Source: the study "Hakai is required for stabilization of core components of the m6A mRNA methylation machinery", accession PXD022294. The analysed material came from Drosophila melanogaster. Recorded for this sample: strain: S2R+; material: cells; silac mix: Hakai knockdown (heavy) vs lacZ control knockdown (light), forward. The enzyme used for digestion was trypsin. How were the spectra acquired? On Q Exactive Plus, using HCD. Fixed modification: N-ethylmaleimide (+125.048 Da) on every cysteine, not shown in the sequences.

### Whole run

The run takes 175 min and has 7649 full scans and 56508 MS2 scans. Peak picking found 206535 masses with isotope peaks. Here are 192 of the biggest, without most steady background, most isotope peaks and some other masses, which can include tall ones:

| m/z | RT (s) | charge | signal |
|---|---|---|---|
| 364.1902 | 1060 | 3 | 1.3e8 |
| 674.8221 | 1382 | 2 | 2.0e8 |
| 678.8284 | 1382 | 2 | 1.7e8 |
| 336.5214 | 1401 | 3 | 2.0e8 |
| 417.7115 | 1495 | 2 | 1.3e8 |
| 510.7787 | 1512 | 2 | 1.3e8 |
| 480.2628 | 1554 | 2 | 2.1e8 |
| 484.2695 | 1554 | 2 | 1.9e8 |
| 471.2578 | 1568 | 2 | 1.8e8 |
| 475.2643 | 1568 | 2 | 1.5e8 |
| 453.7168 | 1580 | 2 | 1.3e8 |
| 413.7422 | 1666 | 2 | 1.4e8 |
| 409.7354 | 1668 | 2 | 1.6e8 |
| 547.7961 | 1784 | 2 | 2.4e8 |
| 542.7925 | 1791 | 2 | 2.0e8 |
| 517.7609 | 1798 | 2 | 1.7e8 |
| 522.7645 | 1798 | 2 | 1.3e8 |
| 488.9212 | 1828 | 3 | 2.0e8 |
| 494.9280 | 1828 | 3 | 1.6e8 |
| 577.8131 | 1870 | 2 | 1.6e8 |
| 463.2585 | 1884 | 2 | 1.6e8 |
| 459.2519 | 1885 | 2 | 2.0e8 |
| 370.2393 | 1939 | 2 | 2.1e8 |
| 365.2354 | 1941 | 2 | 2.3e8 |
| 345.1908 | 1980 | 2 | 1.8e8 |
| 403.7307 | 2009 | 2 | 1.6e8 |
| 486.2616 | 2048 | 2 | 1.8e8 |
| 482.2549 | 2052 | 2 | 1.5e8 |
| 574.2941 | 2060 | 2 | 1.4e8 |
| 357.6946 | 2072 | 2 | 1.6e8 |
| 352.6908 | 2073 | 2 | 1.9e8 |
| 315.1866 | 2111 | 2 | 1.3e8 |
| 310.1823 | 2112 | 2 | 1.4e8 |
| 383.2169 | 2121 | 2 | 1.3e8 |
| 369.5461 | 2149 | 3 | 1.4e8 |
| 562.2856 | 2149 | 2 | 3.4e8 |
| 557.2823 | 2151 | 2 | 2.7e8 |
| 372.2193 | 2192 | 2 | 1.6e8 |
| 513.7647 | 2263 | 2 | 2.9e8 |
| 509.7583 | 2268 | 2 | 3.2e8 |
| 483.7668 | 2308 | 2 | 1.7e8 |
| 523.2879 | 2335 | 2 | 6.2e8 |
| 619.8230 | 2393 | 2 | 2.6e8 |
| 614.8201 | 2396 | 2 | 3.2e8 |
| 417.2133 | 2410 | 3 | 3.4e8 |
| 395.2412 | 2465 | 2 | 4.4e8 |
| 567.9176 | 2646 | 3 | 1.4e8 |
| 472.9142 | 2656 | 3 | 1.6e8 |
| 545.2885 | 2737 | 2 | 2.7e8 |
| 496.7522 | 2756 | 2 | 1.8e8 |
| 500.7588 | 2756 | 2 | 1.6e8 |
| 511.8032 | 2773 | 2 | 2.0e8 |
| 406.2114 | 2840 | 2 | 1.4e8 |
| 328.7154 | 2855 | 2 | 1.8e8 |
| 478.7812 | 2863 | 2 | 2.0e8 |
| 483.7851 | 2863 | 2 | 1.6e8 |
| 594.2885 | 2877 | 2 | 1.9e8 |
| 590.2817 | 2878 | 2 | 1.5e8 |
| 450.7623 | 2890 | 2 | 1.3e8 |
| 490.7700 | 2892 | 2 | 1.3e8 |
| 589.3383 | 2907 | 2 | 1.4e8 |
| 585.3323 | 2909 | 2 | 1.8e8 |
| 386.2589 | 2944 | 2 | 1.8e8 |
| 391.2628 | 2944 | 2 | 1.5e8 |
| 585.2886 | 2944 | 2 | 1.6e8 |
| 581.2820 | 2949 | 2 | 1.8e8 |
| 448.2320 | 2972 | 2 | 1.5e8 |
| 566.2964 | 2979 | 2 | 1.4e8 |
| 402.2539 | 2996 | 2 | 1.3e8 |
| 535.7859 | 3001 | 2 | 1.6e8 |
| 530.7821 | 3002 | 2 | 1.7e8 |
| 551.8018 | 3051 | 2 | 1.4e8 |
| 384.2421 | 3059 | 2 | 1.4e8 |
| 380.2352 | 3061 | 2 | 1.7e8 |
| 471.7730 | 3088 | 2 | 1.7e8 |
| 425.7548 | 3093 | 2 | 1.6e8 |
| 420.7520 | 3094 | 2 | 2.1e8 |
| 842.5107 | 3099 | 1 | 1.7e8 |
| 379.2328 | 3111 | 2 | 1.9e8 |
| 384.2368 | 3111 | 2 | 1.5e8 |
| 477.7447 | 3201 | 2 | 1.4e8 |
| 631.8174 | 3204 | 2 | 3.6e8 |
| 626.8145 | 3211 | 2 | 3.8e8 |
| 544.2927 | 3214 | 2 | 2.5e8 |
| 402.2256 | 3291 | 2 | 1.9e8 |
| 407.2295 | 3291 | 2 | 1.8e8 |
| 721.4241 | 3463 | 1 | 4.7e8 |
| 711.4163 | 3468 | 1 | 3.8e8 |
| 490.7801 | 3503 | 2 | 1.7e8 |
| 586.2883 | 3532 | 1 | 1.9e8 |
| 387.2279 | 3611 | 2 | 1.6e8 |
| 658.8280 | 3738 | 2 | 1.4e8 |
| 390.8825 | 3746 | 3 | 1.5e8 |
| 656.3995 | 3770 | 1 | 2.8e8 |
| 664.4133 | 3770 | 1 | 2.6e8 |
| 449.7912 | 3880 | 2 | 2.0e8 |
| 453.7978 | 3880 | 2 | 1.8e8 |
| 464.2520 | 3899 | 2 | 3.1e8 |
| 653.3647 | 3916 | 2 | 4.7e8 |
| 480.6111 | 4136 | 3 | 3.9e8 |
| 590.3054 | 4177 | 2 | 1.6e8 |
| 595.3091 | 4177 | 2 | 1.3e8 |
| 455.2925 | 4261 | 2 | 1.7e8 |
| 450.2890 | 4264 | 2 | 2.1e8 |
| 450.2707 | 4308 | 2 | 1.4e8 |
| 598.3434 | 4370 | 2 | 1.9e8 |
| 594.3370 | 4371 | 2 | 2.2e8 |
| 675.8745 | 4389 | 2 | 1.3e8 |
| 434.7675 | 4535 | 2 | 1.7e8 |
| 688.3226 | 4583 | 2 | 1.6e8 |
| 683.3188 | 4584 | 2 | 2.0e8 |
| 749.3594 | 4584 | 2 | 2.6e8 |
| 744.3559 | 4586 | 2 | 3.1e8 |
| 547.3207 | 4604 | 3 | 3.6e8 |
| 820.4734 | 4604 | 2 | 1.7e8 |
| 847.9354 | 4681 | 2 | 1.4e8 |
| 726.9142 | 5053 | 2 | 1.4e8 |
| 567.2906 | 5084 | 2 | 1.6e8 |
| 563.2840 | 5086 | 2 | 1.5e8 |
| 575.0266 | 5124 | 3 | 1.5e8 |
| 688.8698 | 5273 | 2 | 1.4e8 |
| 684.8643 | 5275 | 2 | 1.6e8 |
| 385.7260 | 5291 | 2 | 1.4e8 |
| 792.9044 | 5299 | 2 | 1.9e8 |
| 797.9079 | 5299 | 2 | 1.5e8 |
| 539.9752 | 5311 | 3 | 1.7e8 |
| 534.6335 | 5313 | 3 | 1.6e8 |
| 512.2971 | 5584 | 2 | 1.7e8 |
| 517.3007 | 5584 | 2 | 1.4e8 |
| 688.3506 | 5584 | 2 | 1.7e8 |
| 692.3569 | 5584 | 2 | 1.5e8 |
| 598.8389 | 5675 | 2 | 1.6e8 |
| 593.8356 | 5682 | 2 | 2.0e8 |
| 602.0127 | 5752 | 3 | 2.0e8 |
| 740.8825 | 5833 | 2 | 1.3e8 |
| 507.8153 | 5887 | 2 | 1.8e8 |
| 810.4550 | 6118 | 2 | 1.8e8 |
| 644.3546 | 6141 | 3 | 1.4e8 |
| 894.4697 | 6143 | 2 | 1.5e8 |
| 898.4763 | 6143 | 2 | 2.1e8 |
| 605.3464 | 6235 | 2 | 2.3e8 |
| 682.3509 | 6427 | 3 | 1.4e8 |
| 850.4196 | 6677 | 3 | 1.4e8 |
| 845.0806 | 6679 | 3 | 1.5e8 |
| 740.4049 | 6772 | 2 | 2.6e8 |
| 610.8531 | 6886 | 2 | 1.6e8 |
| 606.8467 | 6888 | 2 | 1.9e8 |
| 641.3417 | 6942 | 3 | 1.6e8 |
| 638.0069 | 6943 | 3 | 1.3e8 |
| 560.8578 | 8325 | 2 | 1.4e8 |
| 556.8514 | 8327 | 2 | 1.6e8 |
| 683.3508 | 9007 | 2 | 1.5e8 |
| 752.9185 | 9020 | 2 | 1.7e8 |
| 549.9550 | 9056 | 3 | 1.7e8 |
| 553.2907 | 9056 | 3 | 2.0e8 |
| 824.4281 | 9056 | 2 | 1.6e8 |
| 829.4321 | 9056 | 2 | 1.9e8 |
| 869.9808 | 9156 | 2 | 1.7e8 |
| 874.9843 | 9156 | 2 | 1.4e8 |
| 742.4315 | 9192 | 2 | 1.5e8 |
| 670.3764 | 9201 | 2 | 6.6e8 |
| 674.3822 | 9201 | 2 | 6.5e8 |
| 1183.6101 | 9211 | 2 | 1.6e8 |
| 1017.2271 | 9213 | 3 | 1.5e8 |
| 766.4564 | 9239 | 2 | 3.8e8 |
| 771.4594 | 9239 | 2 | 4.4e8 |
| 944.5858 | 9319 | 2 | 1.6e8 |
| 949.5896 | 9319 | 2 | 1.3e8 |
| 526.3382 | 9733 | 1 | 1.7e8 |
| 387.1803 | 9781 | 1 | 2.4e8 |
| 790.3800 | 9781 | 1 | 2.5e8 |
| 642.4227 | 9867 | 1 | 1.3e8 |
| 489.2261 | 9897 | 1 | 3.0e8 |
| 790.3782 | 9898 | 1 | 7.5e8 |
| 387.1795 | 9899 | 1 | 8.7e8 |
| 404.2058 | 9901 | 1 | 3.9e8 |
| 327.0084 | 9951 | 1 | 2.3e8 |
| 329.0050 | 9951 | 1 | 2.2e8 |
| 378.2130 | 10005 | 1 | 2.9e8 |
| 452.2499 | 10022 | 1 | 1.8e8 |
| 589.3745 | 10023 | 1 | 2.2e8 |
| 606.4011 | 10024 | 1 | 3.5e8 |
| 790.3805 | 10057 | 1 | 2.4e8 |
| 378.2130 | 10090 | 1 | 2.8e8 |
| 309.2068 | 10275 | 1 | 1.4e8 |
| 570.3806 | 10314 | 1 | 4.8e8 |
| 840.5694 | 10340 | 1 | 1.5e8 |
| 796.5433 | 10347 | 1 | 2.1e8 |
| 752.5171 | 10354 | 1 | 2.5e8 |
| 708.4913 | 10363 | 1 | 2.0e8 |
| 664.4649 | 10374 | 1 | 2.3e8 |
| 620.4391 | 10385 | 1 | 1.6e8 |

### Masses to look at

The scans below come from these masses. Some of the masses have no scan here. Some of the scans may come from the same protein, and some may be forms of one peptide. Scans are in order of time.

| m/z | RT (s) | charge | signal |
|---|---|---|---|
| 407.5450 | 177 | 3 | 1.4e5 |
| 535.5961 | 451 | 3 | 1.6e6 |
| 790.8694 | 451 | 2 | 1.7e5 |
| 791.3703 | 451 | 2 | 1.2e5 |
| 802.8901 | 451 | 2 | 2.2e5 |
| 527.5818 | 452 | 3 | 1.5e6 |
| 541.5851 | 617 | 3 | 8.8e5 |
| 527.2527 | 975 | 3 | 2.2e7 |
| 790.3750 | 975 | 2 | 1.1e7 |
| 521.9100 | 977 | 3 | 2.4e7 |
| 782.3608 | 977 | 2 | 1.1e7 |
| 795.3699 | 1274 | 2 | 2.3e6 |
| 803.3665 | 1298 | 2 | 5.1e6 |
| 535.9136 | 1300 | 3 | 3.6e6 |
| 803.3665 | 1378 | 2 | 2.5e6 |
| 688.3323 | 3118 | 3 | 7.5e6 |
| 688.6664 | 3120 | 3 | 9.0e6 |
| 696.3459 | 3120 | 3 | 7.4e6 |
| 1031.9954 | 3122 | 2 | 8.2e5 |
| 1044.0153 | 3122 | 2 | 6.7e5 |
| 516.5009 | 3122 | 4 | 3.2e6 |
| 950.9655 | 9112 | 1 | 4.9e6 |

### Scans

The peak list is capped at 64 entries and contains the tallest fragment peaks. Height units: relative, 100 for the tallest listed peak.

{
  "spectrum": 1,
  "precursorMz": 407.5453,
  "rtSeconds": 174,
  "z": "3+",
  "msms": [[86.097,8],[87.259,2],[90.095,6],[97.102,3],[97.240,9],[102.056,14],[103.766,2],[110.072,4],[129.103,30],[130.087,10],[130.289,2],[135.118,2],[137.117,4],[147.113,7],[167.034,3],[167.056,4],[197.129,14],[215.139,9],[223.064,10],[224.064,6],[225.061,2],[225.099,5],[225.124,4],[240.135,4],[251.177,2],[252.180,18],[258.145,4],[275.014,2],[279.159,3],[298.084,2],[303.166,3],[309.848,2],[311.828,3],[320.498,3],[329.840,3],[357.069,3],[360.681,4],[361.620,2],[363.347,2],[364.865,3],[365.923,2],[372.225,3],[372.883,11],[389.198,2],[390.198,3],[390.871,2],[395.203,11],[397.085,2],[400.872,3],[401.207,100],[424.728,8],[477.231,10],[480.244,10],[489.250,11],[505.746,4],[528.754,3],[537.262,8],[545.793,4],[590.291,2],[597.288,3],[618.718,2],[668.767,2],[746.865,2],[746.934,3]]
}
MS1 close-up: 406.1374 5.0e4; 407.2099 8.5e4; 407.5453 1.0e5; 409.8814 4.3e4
Sequence: ELEKDKSNEK via the M+1 peak
Match probability: 99%
What each peak is:
86.10 → L/I immonium
102.06 → a1
129.10 → y1-H2O
130.09 → y1-NH3
147.11 → y1
215.14 → a2
225.12 → b2-H2O
258.15 → y2-H2O
303.17 → y5^2
360.68 → y6^2
372.23 → int KDK
390.20 → y3
401.21 → p-H2O^3
424.73 → y7^2
477.23 → y4
480.24 → y8-H2O^2
489.25 → y8^2
537.26 → b9^2
545.79 → y9^2
597.29 → b5-H2O

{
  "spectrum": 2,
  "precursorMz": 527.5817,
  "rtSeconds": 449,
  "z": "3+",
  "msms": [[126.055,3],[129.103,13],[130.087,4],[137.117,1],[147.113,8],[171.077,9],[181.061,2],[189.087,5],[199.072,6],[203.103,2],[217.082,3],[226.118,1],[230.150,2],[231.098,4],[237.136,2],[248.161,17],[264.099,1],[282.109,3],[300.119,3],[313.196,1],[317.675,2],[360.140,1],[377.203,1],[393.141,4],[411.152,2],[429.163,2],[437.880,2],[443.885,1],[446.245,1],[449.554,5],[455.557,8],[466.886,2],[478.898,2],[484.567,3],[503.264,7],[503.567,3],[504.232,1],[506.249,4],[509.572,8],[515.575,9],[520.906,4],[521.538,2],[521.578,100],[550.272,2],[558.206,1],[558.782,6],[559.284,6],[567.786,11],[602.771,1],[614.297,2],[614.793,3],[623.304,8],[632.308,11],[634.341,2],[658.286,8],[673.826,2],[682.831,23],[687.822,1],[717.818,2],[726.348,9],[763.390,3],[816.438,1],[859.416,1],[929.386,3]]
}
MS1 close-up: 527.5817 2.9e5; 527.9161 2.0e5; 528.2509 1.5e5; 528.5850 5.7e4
Sequence: ESTEENKEKEETK
Match probability: 99%
What each peak is:
129.10 → y1-H2O
130.09 → y1-NH3
147.11 → y1
189.09 → a2
199.07 → b2-H2O
203.10 → int TE-CO
217.08 → b2
230.15 → y2-H2O
231.10 → int TE
248.16 → y2
300.12 → b3-H2O
317.68 → y5^2
360.14 → int TEE
377.20 → y3
429.16 → b4-H2O
446.25 → y7^2
455.56 → y11^3
484.57 → y12^3
503.26 → y8^2
506.25 → y4
521.58 → p-H2O^3
558.21 → b5-H2O
558.78 → y9-H2O^2
559.28 → y9-H2O^2 iso1
567.79 → y9^2
602.77 → b10^2
623.30 → y10-H2O^2
632.31 → y10^2
634.34 → y5
658.29 → b11-H2O^2
673.83 → y11-H2O^2
682.83 → y11^2
717.82 → b12^2
726.35 → y12^2
763.39 → y6
929.39 → b8-H2O

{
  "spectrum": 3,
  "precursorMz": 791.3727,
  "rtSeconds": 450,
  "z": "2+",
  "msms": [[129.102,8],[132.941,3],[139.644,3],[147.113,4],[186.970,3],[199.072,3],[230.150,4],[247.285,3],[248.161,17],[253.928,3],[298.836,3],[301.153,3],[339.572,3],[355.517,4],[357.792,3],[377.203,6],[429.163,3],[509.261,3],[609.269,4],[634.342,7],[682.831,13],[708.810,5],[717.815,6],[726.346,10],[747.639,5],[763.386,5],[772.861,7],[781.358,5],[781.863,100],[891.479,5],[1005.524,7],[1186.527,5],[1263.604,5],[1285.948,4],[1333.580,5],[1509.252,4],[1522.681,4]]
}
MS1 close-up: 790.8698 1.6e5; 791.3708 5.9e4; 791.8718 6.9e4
Sequence: ESTEENKEKEETK via the M+1 peak
Match probability: 99%
What each peak is:
129.10 → y1-H2O
147.11 → y1
199.07 → b2-H2O
230.15 → y2-H2O
248.16 → y2
377.20 → y3
429.16 → b4-H2O
634.34 → y5
682.83 → y11^2
708.81 → b12-H2O^2
717.82 → b12^2
726.35 → y12^2
763.39 → y6
781.86 → p-H2O^2
891.48 → y7
1005.52 → y8
1186.53 → b10-H2O
1263.60 → y10
1333.58 → b11

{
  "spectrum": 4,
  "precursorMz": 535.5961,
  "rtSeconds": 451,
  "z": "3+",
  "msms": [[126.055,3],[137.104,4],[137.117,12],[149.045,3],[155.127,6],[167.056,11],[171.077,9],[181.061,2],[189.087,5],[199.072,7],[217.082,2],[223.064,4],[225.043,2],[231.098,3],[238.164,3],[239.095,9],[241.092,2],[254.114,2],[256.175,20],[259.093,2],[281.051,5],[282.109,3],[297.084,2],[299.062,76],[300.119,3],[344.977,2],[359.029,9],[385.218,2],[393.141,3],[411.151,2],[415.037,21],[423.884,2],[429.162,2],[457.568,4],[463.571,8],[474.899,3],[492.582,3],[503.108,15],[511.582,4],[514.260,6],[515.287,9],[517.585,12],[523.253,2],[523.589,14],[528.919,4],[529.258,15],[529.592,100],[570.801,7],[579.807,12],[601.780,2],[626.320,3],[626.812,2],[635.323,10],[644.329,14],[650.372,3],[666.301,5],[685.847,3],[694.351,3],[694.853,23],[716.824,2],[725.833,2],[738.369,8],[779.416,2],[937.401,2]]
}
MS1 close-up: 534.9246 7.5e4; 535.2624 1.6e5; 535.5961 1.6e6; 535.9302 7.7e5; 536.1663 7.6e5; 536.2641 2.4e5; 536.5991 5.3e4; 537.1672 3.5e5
Compared with scan 2, this peptide measures about 24.04 Da heavier. Shared peaks include that scan's b2. Shifted by that mass, divided by the ion's charge: scan 2's y8^2 to 515.29, y9^2 to 579.81, y10^2 to 644.33, y11^2 to 694.85, y11^3 to 463.57.
Sequence: ESTEENK[Label:13C(6)15N(2)]EK[Label:13C(6)15N(2)]EETK[Label:13C(6)15N(2)]
Match probability: 99%
What each peak is:
137.12 → y1-H2O
155.13 → y1
189.09 → a2
199.07 → b2-H2O
217.08 → b2
231.10 → int TE
238.16 → y2-H2O
256.18 → y2
259.09 → int EE
300.12 → b3-H2O
385.22 → y3
429.16 → b4-H2O
463.57 → y11^3
492.58 → y12^3
514.26 → y4
515.29 → y8^2
529.59 → p-H2O^3
570.80 → y9-H2O^2
579.81 → y9^2
601.78 → b10-H2O^2
635.32 → y10-H2O^2
644.33 → y10^2
650.37 → y5
666.30 → b11-H2O^2
685.85 → y11-H2O^2
694.85 → y11^2
716.82 → b12-H2O^2
725.83 → b12^2
738.37 → y12^2
779.42 → y6
937.40 → b8-H2O

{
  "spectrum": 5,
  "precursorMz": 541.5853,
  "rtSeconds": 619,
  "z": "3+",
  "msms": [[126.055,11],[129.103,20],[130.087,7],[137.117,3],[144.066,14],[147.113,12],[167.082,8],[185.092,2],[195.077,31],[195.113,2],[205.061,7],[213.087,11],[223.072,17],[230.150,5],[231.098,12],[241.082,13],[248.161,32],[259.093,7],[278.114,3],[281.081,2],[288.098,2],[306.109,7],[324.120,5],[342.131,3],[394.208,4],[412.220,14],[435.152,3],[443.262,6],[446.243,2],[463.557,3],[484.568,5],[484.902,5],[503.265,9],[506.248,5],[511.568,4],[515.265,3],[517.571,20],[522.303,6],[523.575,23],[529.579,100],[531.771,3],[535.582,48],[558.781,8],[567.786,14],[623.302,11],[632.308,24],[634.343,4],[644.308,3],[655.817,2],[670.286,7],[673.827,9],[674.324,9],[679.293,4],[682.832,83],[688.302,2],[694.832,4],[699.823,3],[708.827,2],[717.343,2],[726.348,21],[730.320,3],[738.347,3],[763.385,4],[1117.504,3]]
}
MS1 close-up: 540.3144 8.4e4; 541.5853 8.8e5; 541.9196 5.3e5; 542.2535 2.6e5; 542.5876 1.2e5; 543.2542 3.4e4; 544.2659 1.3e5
Against scan 2, this peptide measures about 42.01 Da heavier. Recurring here: that scan's y6, y7^2, y8^2, y9^2, y10^2, y11^2, y12^2 and y12^3. Shifted by that mass: scan 2's b2 to 259.09.
Sequence: [Acetyl]-ESTEENKEKEETK
Match probability: 85%
What each peak is:
129.10 → y1-H2O
130.09 → y1-NH3
144.07 → a1
147.11 → y1
230.15 → y2-H2O
231.10 → a2
241.08 → b2-H2O
248.16 → y2
259.09 → b2
342.13 → b3-H2O
446.24 → y7^2
484.57 → y12^3
484.90 → y12^3 iso1
503.27 → y8^2
506.25 → y4
535.58 → p-H2O^3
558.78 → y9-H2O^2
567.79 → y9^2
623.30 → y10-H2O^2
632.31 → y10^2
634.34 → y5
673.83 → y11-H2O^2
674.32 → y11-NH3^2
679.29 → b11-H2O^2
682.83 → y11^2
688.30 → b11^2
717.34 → y12-H2O^2
726.35 → y12^2
763.39 → y6
1117.50 → b9

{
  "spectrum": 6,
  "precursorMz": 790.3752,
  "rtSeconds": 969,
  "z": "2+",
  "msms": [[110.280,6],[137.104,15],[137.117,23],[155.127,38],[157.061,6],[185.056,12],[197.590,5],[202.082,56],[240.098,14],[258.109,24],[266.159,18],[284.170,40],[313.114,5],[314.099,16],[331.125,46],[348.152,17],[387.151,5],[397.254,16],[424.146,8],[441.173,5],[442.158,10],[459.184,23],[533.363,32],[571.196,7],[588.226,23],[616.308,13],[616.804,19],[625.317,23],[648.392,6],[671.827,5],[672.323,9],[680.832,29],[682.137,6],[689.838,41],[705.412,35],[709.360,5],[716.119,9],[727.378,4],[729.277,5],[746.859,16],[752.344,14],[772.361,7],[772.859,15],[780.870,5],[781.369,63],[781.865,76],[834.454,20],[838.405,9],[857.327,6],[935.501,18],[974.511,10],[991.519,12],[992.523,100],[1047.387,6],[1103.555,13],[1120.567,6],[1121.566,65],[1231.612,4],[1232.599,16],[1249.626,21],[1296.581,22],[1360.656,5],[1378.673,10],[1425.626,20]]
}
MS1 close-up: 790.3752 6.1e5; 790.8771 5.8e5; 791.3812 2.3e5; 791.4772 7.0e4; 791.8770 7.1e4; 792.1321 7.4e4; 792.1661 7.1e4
Sequence: SNEQEGTEGDK[Label:13C(6)15N(2)]IEK[Label:13C(6)15N(2)]
Match probability: 99%
What each peak is:
137.12 → y1-H2O
155.13 → y1
185.06 → b2-NH3
202.08 → b2
240.10 → int EQ-H2O
258.11 → int EQ
266.16 → y2-H2O
284.17 → y2
313.11 → b3-H2O
314.10 → b3-NH3
331.13 → b3
387.15 → int EQE
397.25 → y3
441.17 → b4-H2O
442.16 → b4-NH3
459.18 → b4
533.36 → y4
571.20 → b5-NH3
588.23 → b5
616.31 → y11-H2O^2
616.80 → y11-NH3^2
625.32 → y11^2
648.39 → y5
680.83 → y12-H2O^2
689.84 → y12^2
705.41 → y6
746.86 → y13^2
781.37 → p-H2O^2
781.87 → p-NH3^2
834.45 → y7
857.33 → b8-H2O
935.50 → y8
974.51 → y9-H2O
992.52 → y9
1047.39 → b10
1103.56 → y10-H2O
1121.57 → y10
1231.61 → y11-H2O
1232.60 → y11-NH3
1249.63 → y11
1296.58 → b12
1360.66 → y12-H2O
1378.67 → y12
1425.63 → b13

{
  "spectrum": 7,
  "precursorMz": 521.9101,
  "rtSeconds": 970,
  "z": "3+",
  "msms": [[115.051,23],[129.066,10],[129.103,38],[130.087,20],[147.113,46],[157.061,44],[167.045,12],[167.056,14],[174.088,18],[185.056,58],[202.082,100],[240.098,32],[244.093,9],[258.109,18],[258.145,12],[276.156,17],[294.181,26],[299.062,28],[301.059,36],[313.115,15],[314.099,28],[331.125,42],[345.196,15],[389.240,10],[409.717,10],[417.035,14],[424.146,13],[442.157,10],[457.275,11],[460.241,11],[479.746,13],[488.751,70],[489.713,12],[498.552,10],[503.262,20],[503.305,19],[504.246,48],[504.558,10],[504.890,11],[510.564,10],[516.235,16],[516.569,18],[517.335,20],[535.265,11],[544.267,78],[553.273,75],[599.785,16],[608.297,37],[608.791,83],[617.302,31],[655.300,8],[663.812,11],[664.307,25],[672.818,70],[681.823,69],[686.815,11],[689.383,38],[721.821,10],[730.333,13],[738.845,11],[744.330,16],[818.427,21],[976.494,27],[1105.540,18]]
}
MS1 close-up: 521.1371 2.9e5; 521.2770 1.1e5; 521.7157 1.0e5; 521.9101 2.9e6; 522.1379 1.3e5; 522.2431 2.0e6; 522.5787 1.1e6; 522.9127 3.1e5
Compared with scan 6, the neutral mass is about 16.03 Da lighter. Shared peaks include that scan's b2 and b3. Moved by the same mass: that scan's y4 to 517.34, y6 to 689.38, y7 to 818.43, y9 to 976.49, y10 to 1105.54.
Sequence: SNEQEGTEGDKIEK
Match probability: 99%
What each peak is:
129.10 → y1-H2O
130.09 → y1-NH3
147.11 → y1
174.09 → a2
185.06 → b2-NH3
202.08 → b2
240.10 → int EQ-H2O
244.09 → int NE
258.11 → int EQ
258.15 → y2-H2O
276.16 → y2
313.12 → b3-H2O
314.10 → b3-NH3
331.13 → b3
345.20 → y6^2
389.24 → y3
409.72 → y7^2
442.16 → b4-NH3
460.24 → y8^2
479.75 → y9-H2O^2
488.75 → y9^2
516.24 → p-NH3^3
516.57 → p-NH3^3 iso1
517.34 → y4
544.27 → y10-H2O^2
553.27 → y10^2
608.30 → y11-H2O^2
608.79 → y11-NH3^2
617.30 → y11^2
672.82 → y12-H2O^2
681.82 → y12^2
689.38 → y6
730.33 → y13-NH3^2
738.85 → y13^2
818.43 → y7
976.49 → y9
1105.54 → y10

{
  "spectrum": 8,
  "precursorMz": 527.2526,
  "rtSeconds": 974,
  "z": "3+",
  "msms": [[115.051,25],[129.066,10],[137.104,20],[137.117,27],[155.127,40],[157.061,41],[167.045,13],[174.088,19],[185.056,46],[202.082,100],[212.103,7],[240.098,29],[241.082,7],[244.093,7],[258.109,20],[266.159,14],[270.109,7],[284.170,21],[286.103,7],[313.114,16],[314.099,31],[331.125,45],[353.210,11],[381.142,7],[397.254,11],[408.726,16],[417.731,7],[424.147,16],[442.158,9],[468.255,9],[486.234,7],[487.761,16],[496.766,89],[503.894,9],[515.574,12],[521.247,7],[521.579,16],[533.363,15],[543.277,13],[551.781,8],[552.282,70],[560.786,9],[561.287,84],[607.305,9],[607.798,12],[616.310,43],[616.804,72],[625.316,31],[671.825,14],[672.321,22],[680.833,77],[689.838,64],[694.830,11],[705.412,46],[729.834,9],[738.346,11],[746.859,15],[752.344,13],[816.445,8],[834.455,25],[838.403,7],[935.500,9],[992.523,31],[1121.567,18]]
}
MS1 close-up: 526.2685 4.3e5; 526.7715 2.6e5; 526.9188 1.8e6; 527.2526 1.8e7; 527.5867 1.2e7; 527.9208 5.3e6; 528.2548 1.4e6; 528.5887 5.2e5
Same neutral mass as scan 6, in a different charge state and at about the same time. Recurring here: that scan's y6, y7, y8, y9, y10, y11^2, y12^2 and y13^2.
Sequence: SNEQEGTEGDK[Label:13C(6)15N(2)]IEK[Label:13C(6)15N(2)]
Match probability: 99%
What each peak is:
137.12 → y1-H2O
155.13 → y1
174.09 → a2
185.06 → b2-NH3
202.08 → b2
240.10 → int EQ-H2O
244.09 → int NE
258.11 → int EQ
266.16 → y2-H2O
284.17 → y2
313.11 → b3-H2O
314.10 → b3-NH3
331.13 → b3
353.21 → y6^2
397.25 → y3
408.73 → y7-H2O^2
417.73 → y7^2
442.16 → b4-NH3
468.26 → y8^2
487.76 → y9-H2O^2
496.77 → y9^2
521.25 → p-H2O^3
521.58 → p-NH3^3
533.36 → y4
552.28 → y10-H2O^2
561.29 → y10^2
616.31 → y11-H2O^2
616.80 → y11-NH3^2
625.32 → y11^2
680.83 → y12-H2O^2
689.84 → y12^2
705.41 → y6
738.35 → y13-NH3^2
746.86 → y13^2
816.45 → y7-H2O
834.46 → y7
935.50 → y8
992.52 → y9
1121.57 → y10

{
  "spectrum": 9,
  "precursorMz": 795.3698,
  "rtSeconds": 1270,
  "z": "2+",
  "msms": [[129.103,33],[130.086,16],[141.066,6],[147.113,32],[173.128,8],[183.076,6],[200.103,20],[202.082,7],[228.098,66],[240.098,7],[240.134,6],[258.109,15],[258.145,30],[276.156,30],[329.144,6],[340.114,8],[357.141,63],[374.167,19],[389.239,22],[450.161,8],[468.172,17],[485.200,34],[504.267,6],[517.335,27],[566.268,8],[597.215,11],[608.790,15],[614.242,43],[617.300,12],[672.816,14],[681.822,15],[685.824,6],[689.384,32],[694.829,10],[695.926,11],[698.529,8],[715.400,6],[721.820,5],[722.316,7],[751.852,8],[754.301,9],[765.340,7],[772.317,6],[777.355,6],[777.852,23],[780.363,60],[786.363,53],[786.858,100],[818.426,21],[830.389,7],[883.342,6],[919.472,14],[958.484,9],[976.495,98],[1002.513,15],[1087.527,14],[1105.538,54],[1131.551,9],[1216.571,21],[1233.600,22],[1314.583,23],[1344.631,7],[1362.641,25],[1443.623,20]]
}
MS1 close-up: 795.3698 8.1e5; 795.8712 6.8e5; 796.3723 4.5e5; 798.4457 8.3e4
Sequence: not identified

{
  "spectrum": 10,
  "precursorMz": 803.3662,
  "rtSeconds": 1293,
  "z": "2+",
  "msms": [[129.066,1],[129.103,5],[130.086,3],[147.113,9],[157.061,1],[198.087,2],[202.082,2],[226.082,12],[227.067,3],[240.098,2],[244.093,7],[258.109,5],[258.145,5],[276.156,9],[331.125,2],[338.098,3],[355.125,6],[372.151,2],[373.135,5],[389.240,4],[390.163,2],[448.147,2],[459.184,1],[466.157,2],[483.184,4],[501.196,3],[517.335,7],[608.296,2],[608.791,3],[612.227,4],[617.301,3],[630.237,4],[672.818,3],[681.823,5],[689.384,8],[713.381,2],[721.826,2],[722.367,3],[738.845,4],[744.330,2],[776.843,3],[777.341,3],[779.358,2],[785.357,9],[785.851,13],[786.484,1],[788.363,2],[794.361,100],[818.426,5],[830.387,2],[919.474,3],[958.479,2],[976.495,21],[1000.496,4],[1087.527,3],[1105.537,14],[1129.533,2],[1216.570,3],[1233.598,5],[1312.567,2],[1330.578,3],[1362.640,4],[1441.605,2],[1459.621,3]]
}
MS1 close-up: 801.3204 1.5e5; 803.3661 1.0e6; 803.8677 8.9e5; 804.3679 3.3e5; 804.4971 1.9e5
Relative to scan 7, this peptide measures about 42.01 Da heavier. Recurring here: that scan's y4, y6, y7, y9, y10, y11^2, y12^2 and y13^2. Shifted by that mass: scan 7's b2 to 244.09, b3 to 373.14.
Sequence: [Acetyl]-SNEQEGTEGDKIEK
Match probability: 65%
What each peak is:
129.10 → y1-H2O
130.09 → y1-NH3
147.11 → y1
226.08 → b2-H2O
227.07 → b2-NH3
240.10 → int EQ-H2O
244.09 → b2
258.11 → int EQ
258.15 → y2-H2O
276.16 → y2
355.13 → b3-H2O
372.15 → int NEQ
373.14 → b3
389.24 → y3
483.18 → b4-H2O
501.20 → b4
517.34 → y4
608.30 → y11-H2O^2
608.79 → y11-NH3^2
612.23 → b5-H2O
617.30 → y11^2
630.24 → b5
672.82 → y12-H2O^2
681.82 → y12^2
689.38 → y6
738.85 → y13^2
794.36 → p-H2O^2
818.43 → y7
919.47 → y8
958.48 → y9-H2O
976.50 → y9
1087.53 → y10-H2O
1105.54 → y10
1216.57 → y11-NH3
1233.60 → y11
1312.57 → b12-H2O
1330.58 → b12
1362.64 → y12
1441.61 → b13-H2O
1459.62 → b13

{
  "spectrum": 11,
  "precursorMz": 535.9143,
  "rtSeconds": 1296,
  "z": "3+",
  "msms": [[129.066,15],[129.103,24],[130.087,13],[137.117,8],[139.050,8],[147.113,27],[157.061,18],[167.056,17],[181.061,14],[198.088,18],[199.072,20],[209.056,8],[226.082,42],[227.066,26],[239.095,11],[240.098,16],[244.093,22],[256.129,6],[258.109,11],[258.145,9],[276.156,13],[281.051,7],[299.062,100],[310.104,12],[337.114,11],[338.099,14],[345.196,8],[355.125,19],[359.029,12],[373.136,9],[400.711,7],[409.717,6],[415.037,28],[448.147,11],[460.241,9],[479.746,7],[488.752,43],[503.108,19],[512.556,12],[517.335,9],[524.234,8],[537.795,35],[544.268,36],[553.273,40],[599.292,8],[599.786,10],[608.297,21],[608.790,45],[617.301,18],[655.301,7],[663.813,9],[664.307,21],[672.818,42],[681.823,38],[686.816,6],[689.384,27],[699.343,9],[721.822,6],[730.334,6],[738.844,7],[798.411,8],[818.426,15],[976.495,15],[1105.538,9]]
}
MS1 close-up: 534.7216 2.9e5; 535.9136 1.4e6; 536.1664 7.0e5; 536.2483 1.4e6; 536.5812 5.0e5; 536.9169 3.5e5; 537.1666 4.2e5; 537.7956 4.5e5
Relative to scan 7, the neutral mass is about 42.01 Da heavier. The peaks in common include that scan's y8^2, y9, y9^2, y10, y10^2, y11^2, y12^2 and y13^2. Moved by the same mass: scan 7's b2 to 244.09, b3 to 373.14.
Sequence: [Acetyl]-SNEQEGTEGDKIEK
Match probability: 70%
What each peak is:
129.10 → y1-H2O
130.09 → y1-NH3
147.11 → y1
226.08 → b2-H2O
227.07 → b2-NH3
240.10 → int EQ-H2O
244.09 → b2
258.11 → int EQ
258.15 → y2-H2O
276.16 → y2
345.20 → y6^2
355.13 → b3-H2O
373.14 → b3
400.71 → y7-H2O^2
409.72 → y7^2
460.24 → y8^2
479.75 → y9-H2O^2
488.75 → y9^2
517.34 → y4
544.27 → y10-H2O^2
553.27 → y10^2
608.30 → y11-H2O^2
608.79 → y11-NH3^2
617.30 → y11^2
672.82 → y12-H2O^2
681.82 → y12^2
689.38 → y6
730.33 → y13-NH3^2
738.84 → y13^2
818.43 → y7
976.50 → y9
1105.54 → y10

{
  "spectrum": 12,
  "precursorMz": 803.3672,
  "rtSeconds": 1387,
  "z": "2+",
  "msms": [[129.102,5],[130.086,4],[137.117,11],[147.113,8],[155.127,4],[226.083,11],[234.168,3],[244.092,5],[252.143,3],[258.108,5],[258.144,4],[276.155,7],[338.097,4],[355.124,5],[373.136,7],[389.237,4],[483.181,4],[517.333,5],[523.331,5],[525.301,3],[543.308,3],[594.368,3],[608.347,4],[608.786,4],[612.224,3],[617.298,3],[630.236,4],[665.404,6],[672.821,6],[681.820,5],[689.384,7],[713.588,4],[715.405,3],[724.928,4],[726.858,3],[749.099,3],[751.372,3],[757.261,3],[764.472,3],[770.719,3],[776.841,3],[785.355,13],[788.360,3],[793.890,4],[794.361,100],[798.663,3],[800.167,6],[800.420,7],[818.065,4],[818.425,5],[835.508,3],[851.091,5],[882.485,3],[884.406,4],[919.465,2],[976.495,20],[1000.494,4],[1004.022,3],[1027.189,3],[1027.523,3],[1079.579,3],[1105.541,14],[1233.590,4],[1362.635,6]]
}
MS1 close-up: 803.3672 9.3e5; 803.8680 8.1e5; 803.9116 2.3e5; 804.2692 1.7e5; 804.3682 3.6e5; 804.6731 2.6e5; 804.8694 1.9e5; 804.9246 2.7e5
Relative to scan 7, this peptide measures about 42.01 Da heavier. Shared peaks include scan 7's y3, y4, y6, y7, y9, y10, y11^2 and y12^2. Moved by the same mass: that scan's b2 to 244.09, b3 to 373.14.
Sequence: [Acetyl]-SNEQEGTEGDKIEK
Match probability: 80%
What each peak is:
129.10 → y1-H2O
130.09 → y1-NH3
147.11 → y1
226.08 → b2-H2O
244.09 → b2
258.11 → int EQ
258.14 → y2-H2O
276.16 → y2
355.12 → b3-H2O
373.14 → b3
389.24 → y3
483.18 → b4-H2O
517.33 → y4
608.79 → y11-NH3^2
612.22 → b5-H2O
617.30 → y11^2
630.24 → b5
672.82 → y12-H2O^2
681.82 → y12^2
689.38 → y6
794.36 → p-H2O^2
800.42 → y7-H2O
818.43 → y7
919.47 → y8
976.50 → y9
1105.54 → y10
1233.59 → y11
1362.64 → y12

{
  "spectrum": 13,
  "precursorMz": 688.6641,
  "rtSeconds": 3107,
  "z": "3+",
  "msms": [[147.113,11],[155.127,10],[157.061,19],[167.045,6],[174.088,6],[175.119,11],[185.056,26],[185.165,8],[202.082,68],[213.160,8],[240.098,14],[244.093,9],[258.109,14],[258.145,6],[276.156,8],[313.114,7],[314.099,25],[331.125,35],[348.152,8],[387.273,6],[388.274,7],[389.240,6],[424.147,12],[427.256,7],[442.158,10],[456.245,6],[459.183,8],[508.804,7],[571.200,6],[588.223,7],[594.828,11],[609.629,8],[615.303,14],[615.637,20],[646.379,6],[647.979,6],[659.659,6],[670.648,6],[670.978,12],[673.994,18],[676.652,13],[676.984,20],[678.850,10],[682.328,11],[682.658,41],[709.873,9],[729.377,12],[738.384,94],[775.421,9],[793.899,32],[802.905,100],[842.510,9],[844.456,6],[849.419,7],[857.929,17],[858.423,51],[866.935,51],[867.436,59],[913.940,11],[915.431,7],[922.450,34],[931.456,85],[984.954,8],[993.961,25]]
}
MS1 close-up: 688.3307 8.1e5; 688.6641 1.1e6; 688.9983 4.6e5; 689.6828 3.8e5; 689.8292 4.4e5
Sequence: SNEQEGTEGDKIEKELEK via the M+1 peak
Match probability: 99%
What each peak is:
147.11 → y1
174.09 → a2
185.06 → b2-NH3
202.08 → b2
240.10 → int EQ-H2O
244.09 → int NE
258.11 → int EQ
258.15 → y2-H2O
276.16 → y2
313.11 → b3-H2O
314.10 → b3-NH3
331.13 → b3
389.24 → y3
442.16 → b4-NH3
459.18 → b4
508.80 → y8^2
571.20 → b5-NH3
588.22 → b5
594.83 → y10^2
646.38 → y5
682.33 → p-H2O^3
682.66 → p-NH3^3
709.87 → y12^2
729.38 → y13-H2O^2
738.38 → y13^2
775.42 → y6
793.90 → y14-H2O^2
802.91 → y14^2
857.93 → y15-H2O^2
858.42 → y15-NH3^2
866.94 → y15^2
867.44 → y15^2 iso1
922.45 → y16-H2O^2
931.46 → y16^2

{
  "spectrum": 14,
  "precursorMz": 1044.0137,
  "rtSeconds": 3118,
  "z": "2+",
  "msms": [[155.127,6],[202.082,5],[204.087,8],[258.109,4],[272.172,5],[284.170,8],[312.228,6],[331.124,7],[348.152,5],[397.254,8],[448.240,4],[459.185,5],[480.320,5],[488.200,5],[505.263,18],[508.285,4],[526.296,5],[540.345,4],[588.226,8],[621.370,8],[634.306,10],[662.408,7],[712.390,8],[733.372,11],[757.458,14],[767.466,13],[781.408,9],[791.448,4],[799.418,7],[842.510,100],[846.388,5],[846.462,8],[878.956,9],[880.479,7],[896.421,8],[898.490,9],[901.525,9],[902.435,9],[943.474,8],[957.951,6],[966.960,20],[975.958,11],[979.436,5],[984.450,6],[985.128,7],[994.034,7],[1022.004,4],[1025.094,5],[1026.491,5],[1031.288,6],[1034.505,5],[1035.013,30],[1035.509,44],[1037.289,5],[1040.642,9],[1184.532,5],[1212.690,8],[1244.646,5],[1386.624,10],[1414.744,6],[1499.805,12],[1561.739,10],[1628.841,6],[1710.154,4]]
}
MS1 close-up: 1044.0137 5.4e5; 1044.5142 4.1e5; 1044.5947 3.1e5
Compared with scan 8, this peptide measures about 507.28 Da heavier. Shared peaks include that scan's b2, b3, y1, y2 and y3. Moved by the same mass, divided by the ion's charge: scan 8's y4 to 1040.64 (y8 here), y6 to 1212.69 (y10 here), y9 to 1499.81 (y13 here), y10 to 1628.84 (y14 here), y11^2 to 878.96 (y15^2 here).
Sequence: SNEQEGTEGDK[Label:13C(6)15N(2)]IEK[Label:13C(6)15N(2)]ELEK[Label:13C(6)15N(2)]
Match probability: 99%
What each peak is:
155.13 → y1
202.08 → b2
284.17 → y2
331.12 → b3
397.25 → y3
459.19 → b4
508.29 → y4-H2O
526.30 → y4
588.23 → b5
662.41 → y5
791.45 → y6
878.96 → y15^2
902.44 → b16^2
943.47 → y16^2
957.95 → b17-H2O^2
966.96 → b17^2
1035.01 → p-H2O^2
1035.51 → p-NH3^2
1040.64 → y8
1212.69 → y10
1499.81 → y13
1561.74 → b14
1628.84 → y14

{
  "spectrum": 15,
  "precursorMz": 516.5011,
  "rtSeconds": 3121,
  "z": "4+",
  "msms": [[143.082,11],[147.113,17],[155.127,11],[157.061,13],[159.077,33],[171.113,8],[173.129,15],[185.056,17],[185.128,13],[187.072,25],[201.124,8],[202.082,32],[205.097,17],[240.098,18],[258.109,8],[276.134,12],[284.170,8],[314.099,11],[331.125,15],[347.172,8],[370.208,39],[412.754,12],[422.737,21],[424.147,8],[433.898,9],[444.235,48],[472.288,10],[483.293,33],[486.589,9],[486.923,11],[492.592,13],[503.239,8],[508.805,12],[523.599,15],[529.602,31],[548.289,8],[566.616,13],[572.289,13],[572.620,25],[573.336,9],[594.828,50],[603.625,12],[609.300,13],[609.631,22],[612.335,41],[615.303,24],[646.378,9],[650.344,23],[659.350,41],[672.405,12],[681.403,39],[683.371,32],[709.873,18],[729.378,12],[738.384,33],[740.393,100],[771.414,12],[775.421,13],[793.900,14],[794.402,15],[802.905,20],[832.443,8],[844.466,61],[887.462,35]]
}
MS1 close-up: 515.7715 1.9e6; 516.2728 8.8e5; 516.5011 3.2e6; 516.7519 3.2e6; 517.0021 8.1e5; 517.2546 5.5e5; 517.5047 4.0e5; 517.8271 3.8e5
Compared with scan 7, the neutral mass is about 499.27 Da heavier. The peaks in common include scan 7's b2, b3 and y1. Shifted by that mass, divided by the ion's charge: that scan's y2 to 775.42 (y6 here), y6^2 to 594.83 (y10^2 here), y7^2 to 659.35 (y11^2 here), y8^2 to 709.87 (y12^2 here), y9^2 to 738.38 (y13^2 here).
Sequence: SNEQEGTEGDKIEKELEK
Match probability: 99%
What each peak is:
147.11 → y1
185.06 → b2-NH3
202.08 → b2
314.10 → b3-NH3
331.13 → b3
492.59 → y13^3
508.81 → y8^2
594.83 → y10^2
646.38 → y5
650.34 → y11-H2O^2
659.35 → y11^2
709.87 → y12^2
729.38 → y13-H2O^2
738.38 → y13^2
775.42 → y6
793.90 → y14-H2O^2
794.40 → y14-H2O^2 iso1
802.91 → y14^2

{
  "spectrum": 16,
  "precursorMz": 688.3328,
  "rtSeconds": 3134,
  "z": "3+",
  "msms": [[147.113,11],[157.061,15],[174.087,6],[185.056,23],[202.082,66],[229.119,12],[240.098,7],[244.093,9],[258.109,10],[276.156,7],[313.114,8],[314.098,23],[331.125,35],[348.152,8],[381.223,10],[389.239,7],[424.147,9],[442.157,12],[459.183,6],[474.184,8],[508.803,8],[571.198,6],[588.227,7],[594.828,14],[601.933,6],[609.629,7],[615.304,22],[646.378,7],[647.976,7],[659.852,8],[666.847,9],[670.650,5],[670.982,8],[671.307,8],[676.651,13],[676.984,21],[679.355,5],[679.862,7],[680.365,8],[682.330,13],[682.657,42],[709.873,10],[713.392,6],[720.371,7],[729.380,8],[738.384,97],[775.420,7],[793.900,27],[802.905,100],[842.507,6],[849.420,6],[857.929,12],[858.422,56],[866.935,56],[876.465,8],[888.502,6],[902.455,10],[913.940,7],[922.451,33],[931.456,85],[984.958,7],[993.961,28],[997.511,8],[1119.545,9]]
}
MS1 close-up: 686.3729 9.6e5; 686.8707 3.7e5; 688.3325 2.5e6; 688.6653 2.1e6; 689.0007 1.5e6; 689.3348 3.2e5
The same neutral mass as scan 15, in a different charge state and at about the same time. The peaks in common include that scan's y1, y5, y6, y8^2, y10^2, y12^2, y13^2 and y14^2.
Sequence: SNEQEGTEGDKIEKELEK
Match probability: 99%
What each peak is:
147.11 → y1
174.09 → a2
185.06 → b2-NH3
202.08 → b2
240.10 → int EQ-H2O
244.09 → int NE
258.11 → int EQ
276.16 → y2
313.11 → b3-H2O
314.10 → b3-NH3
331.13 → b3
389.24 → y3
442.16 → b4-NH3
459.18 → b4
508.80 → y8^2
571.20 → b5-NH3
588.23 → b5
594.83 → y10^2
646.38 → y5
682.33 → p-H2O^3
682.66 → p-NH3^3
709.87 → y12^2
729.38 → y13-H2O^2
738.38 → y13^2
775.42 → y6
793.90 → y14-H2O^2
802.91 → y14^2
857.93 → y15-H2O^2
858.42 → y15-NH3^2
866.94 → y15^2
888.50 → y7
922.45 → y16-H2O^2
931.46 → y16^2

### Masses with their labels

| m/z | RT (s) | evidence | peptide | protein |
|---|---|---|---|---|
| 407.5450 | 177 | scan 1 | ELEKDKSNEK via the M+1 peak | fax |
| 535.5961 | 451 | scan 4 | ESTEENK[Label:13C(6)15N(2)]EK[Label:13C(6)15N(2)]EETK[Label:13C(6)15N(2)] | fax |
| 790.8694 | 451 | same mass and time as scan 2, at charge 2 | ESTEENKEKEETK | fax |
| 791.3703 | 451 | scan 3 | ESTEENKEKEETK via the M+1 peak | fax |
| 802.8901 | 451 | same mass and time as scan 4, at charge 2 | ESTEENK[Label:13C(6)15N(2)]EK[Label:13C(6)15N(2)]EETK[Label:13C(6)15N(2)] | fax |
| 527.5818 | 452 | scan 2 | ESTEENKEKEETK | fax |
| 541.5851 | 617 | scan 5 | [Acetyl]-ESTEENKEKEETK | fax |
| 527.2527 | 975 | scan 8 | SNEQEGTEGDK[Label:13C(6)15N(2)]IEK[Label:13C(6)15N(2)] | fax |
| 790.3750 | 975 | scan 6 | SNEQEGTEGDK[Label:13C(6)15N(2)]IEK[Label:13C(6)15N(2)] | fax |
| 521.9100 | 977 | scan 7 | SNEQEGTEGDKIEK | fax |
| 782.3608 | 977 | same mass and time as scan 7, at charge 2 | SNEQEGTEGDKIEK | fax |
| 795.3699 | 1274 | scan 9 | unassigned | - |
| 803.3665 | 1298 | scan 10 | [Acetyl]-SNEQEGTEGDKIEK (uncertain) | fax, if the peptide is right |
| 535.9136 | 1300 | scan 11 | [Acetyl]-SNEQEGTEGDKIEK (uncertain) | fax, if the peptide is right |
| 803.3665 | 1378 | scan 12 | [Acetyl]-SNEQEGTEGDKIEK (uncertain) | fax, if the peptide is right |
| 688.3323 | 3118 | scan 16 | SNEQEGTEGDKIEKELEK | fax |
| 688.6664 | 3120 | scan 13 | SNEQEGTEGDKIEKELEK via the M+1 peak | fax |
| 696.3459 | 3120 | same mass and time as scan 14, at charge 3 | SNEQEGTEGDK[Label:13C(6)15N(2)]IEK[Label:13C(6)15N(2)]ELEK[Label:13C(6)15N(2)] | fax |
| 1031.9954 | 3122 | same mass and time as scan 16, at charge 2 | SNEQEGTEGDKIEKELEK | fax |
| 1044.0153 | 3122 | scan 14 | SNEQEGTEGDK[Label:13C(6)15N(2)]IEK[Label:13C(6)15N(2)]ELEK[Label:13C(6)15N(2)] | fax |
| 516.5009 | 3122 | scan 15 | SNEQEGTEGDKIEKELEK | fax |
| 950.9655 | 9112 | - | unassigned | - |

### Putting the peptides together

- Scans 1, 2, 3, 4, 5, 6, 7, 8, 13, 14, 15 and 16: 4 peptides of Failed axon connections (fax, Q95RI5). These scans cover residues 382-418 of its 418 residues. Scans 10, 11 and 12 may belong here too.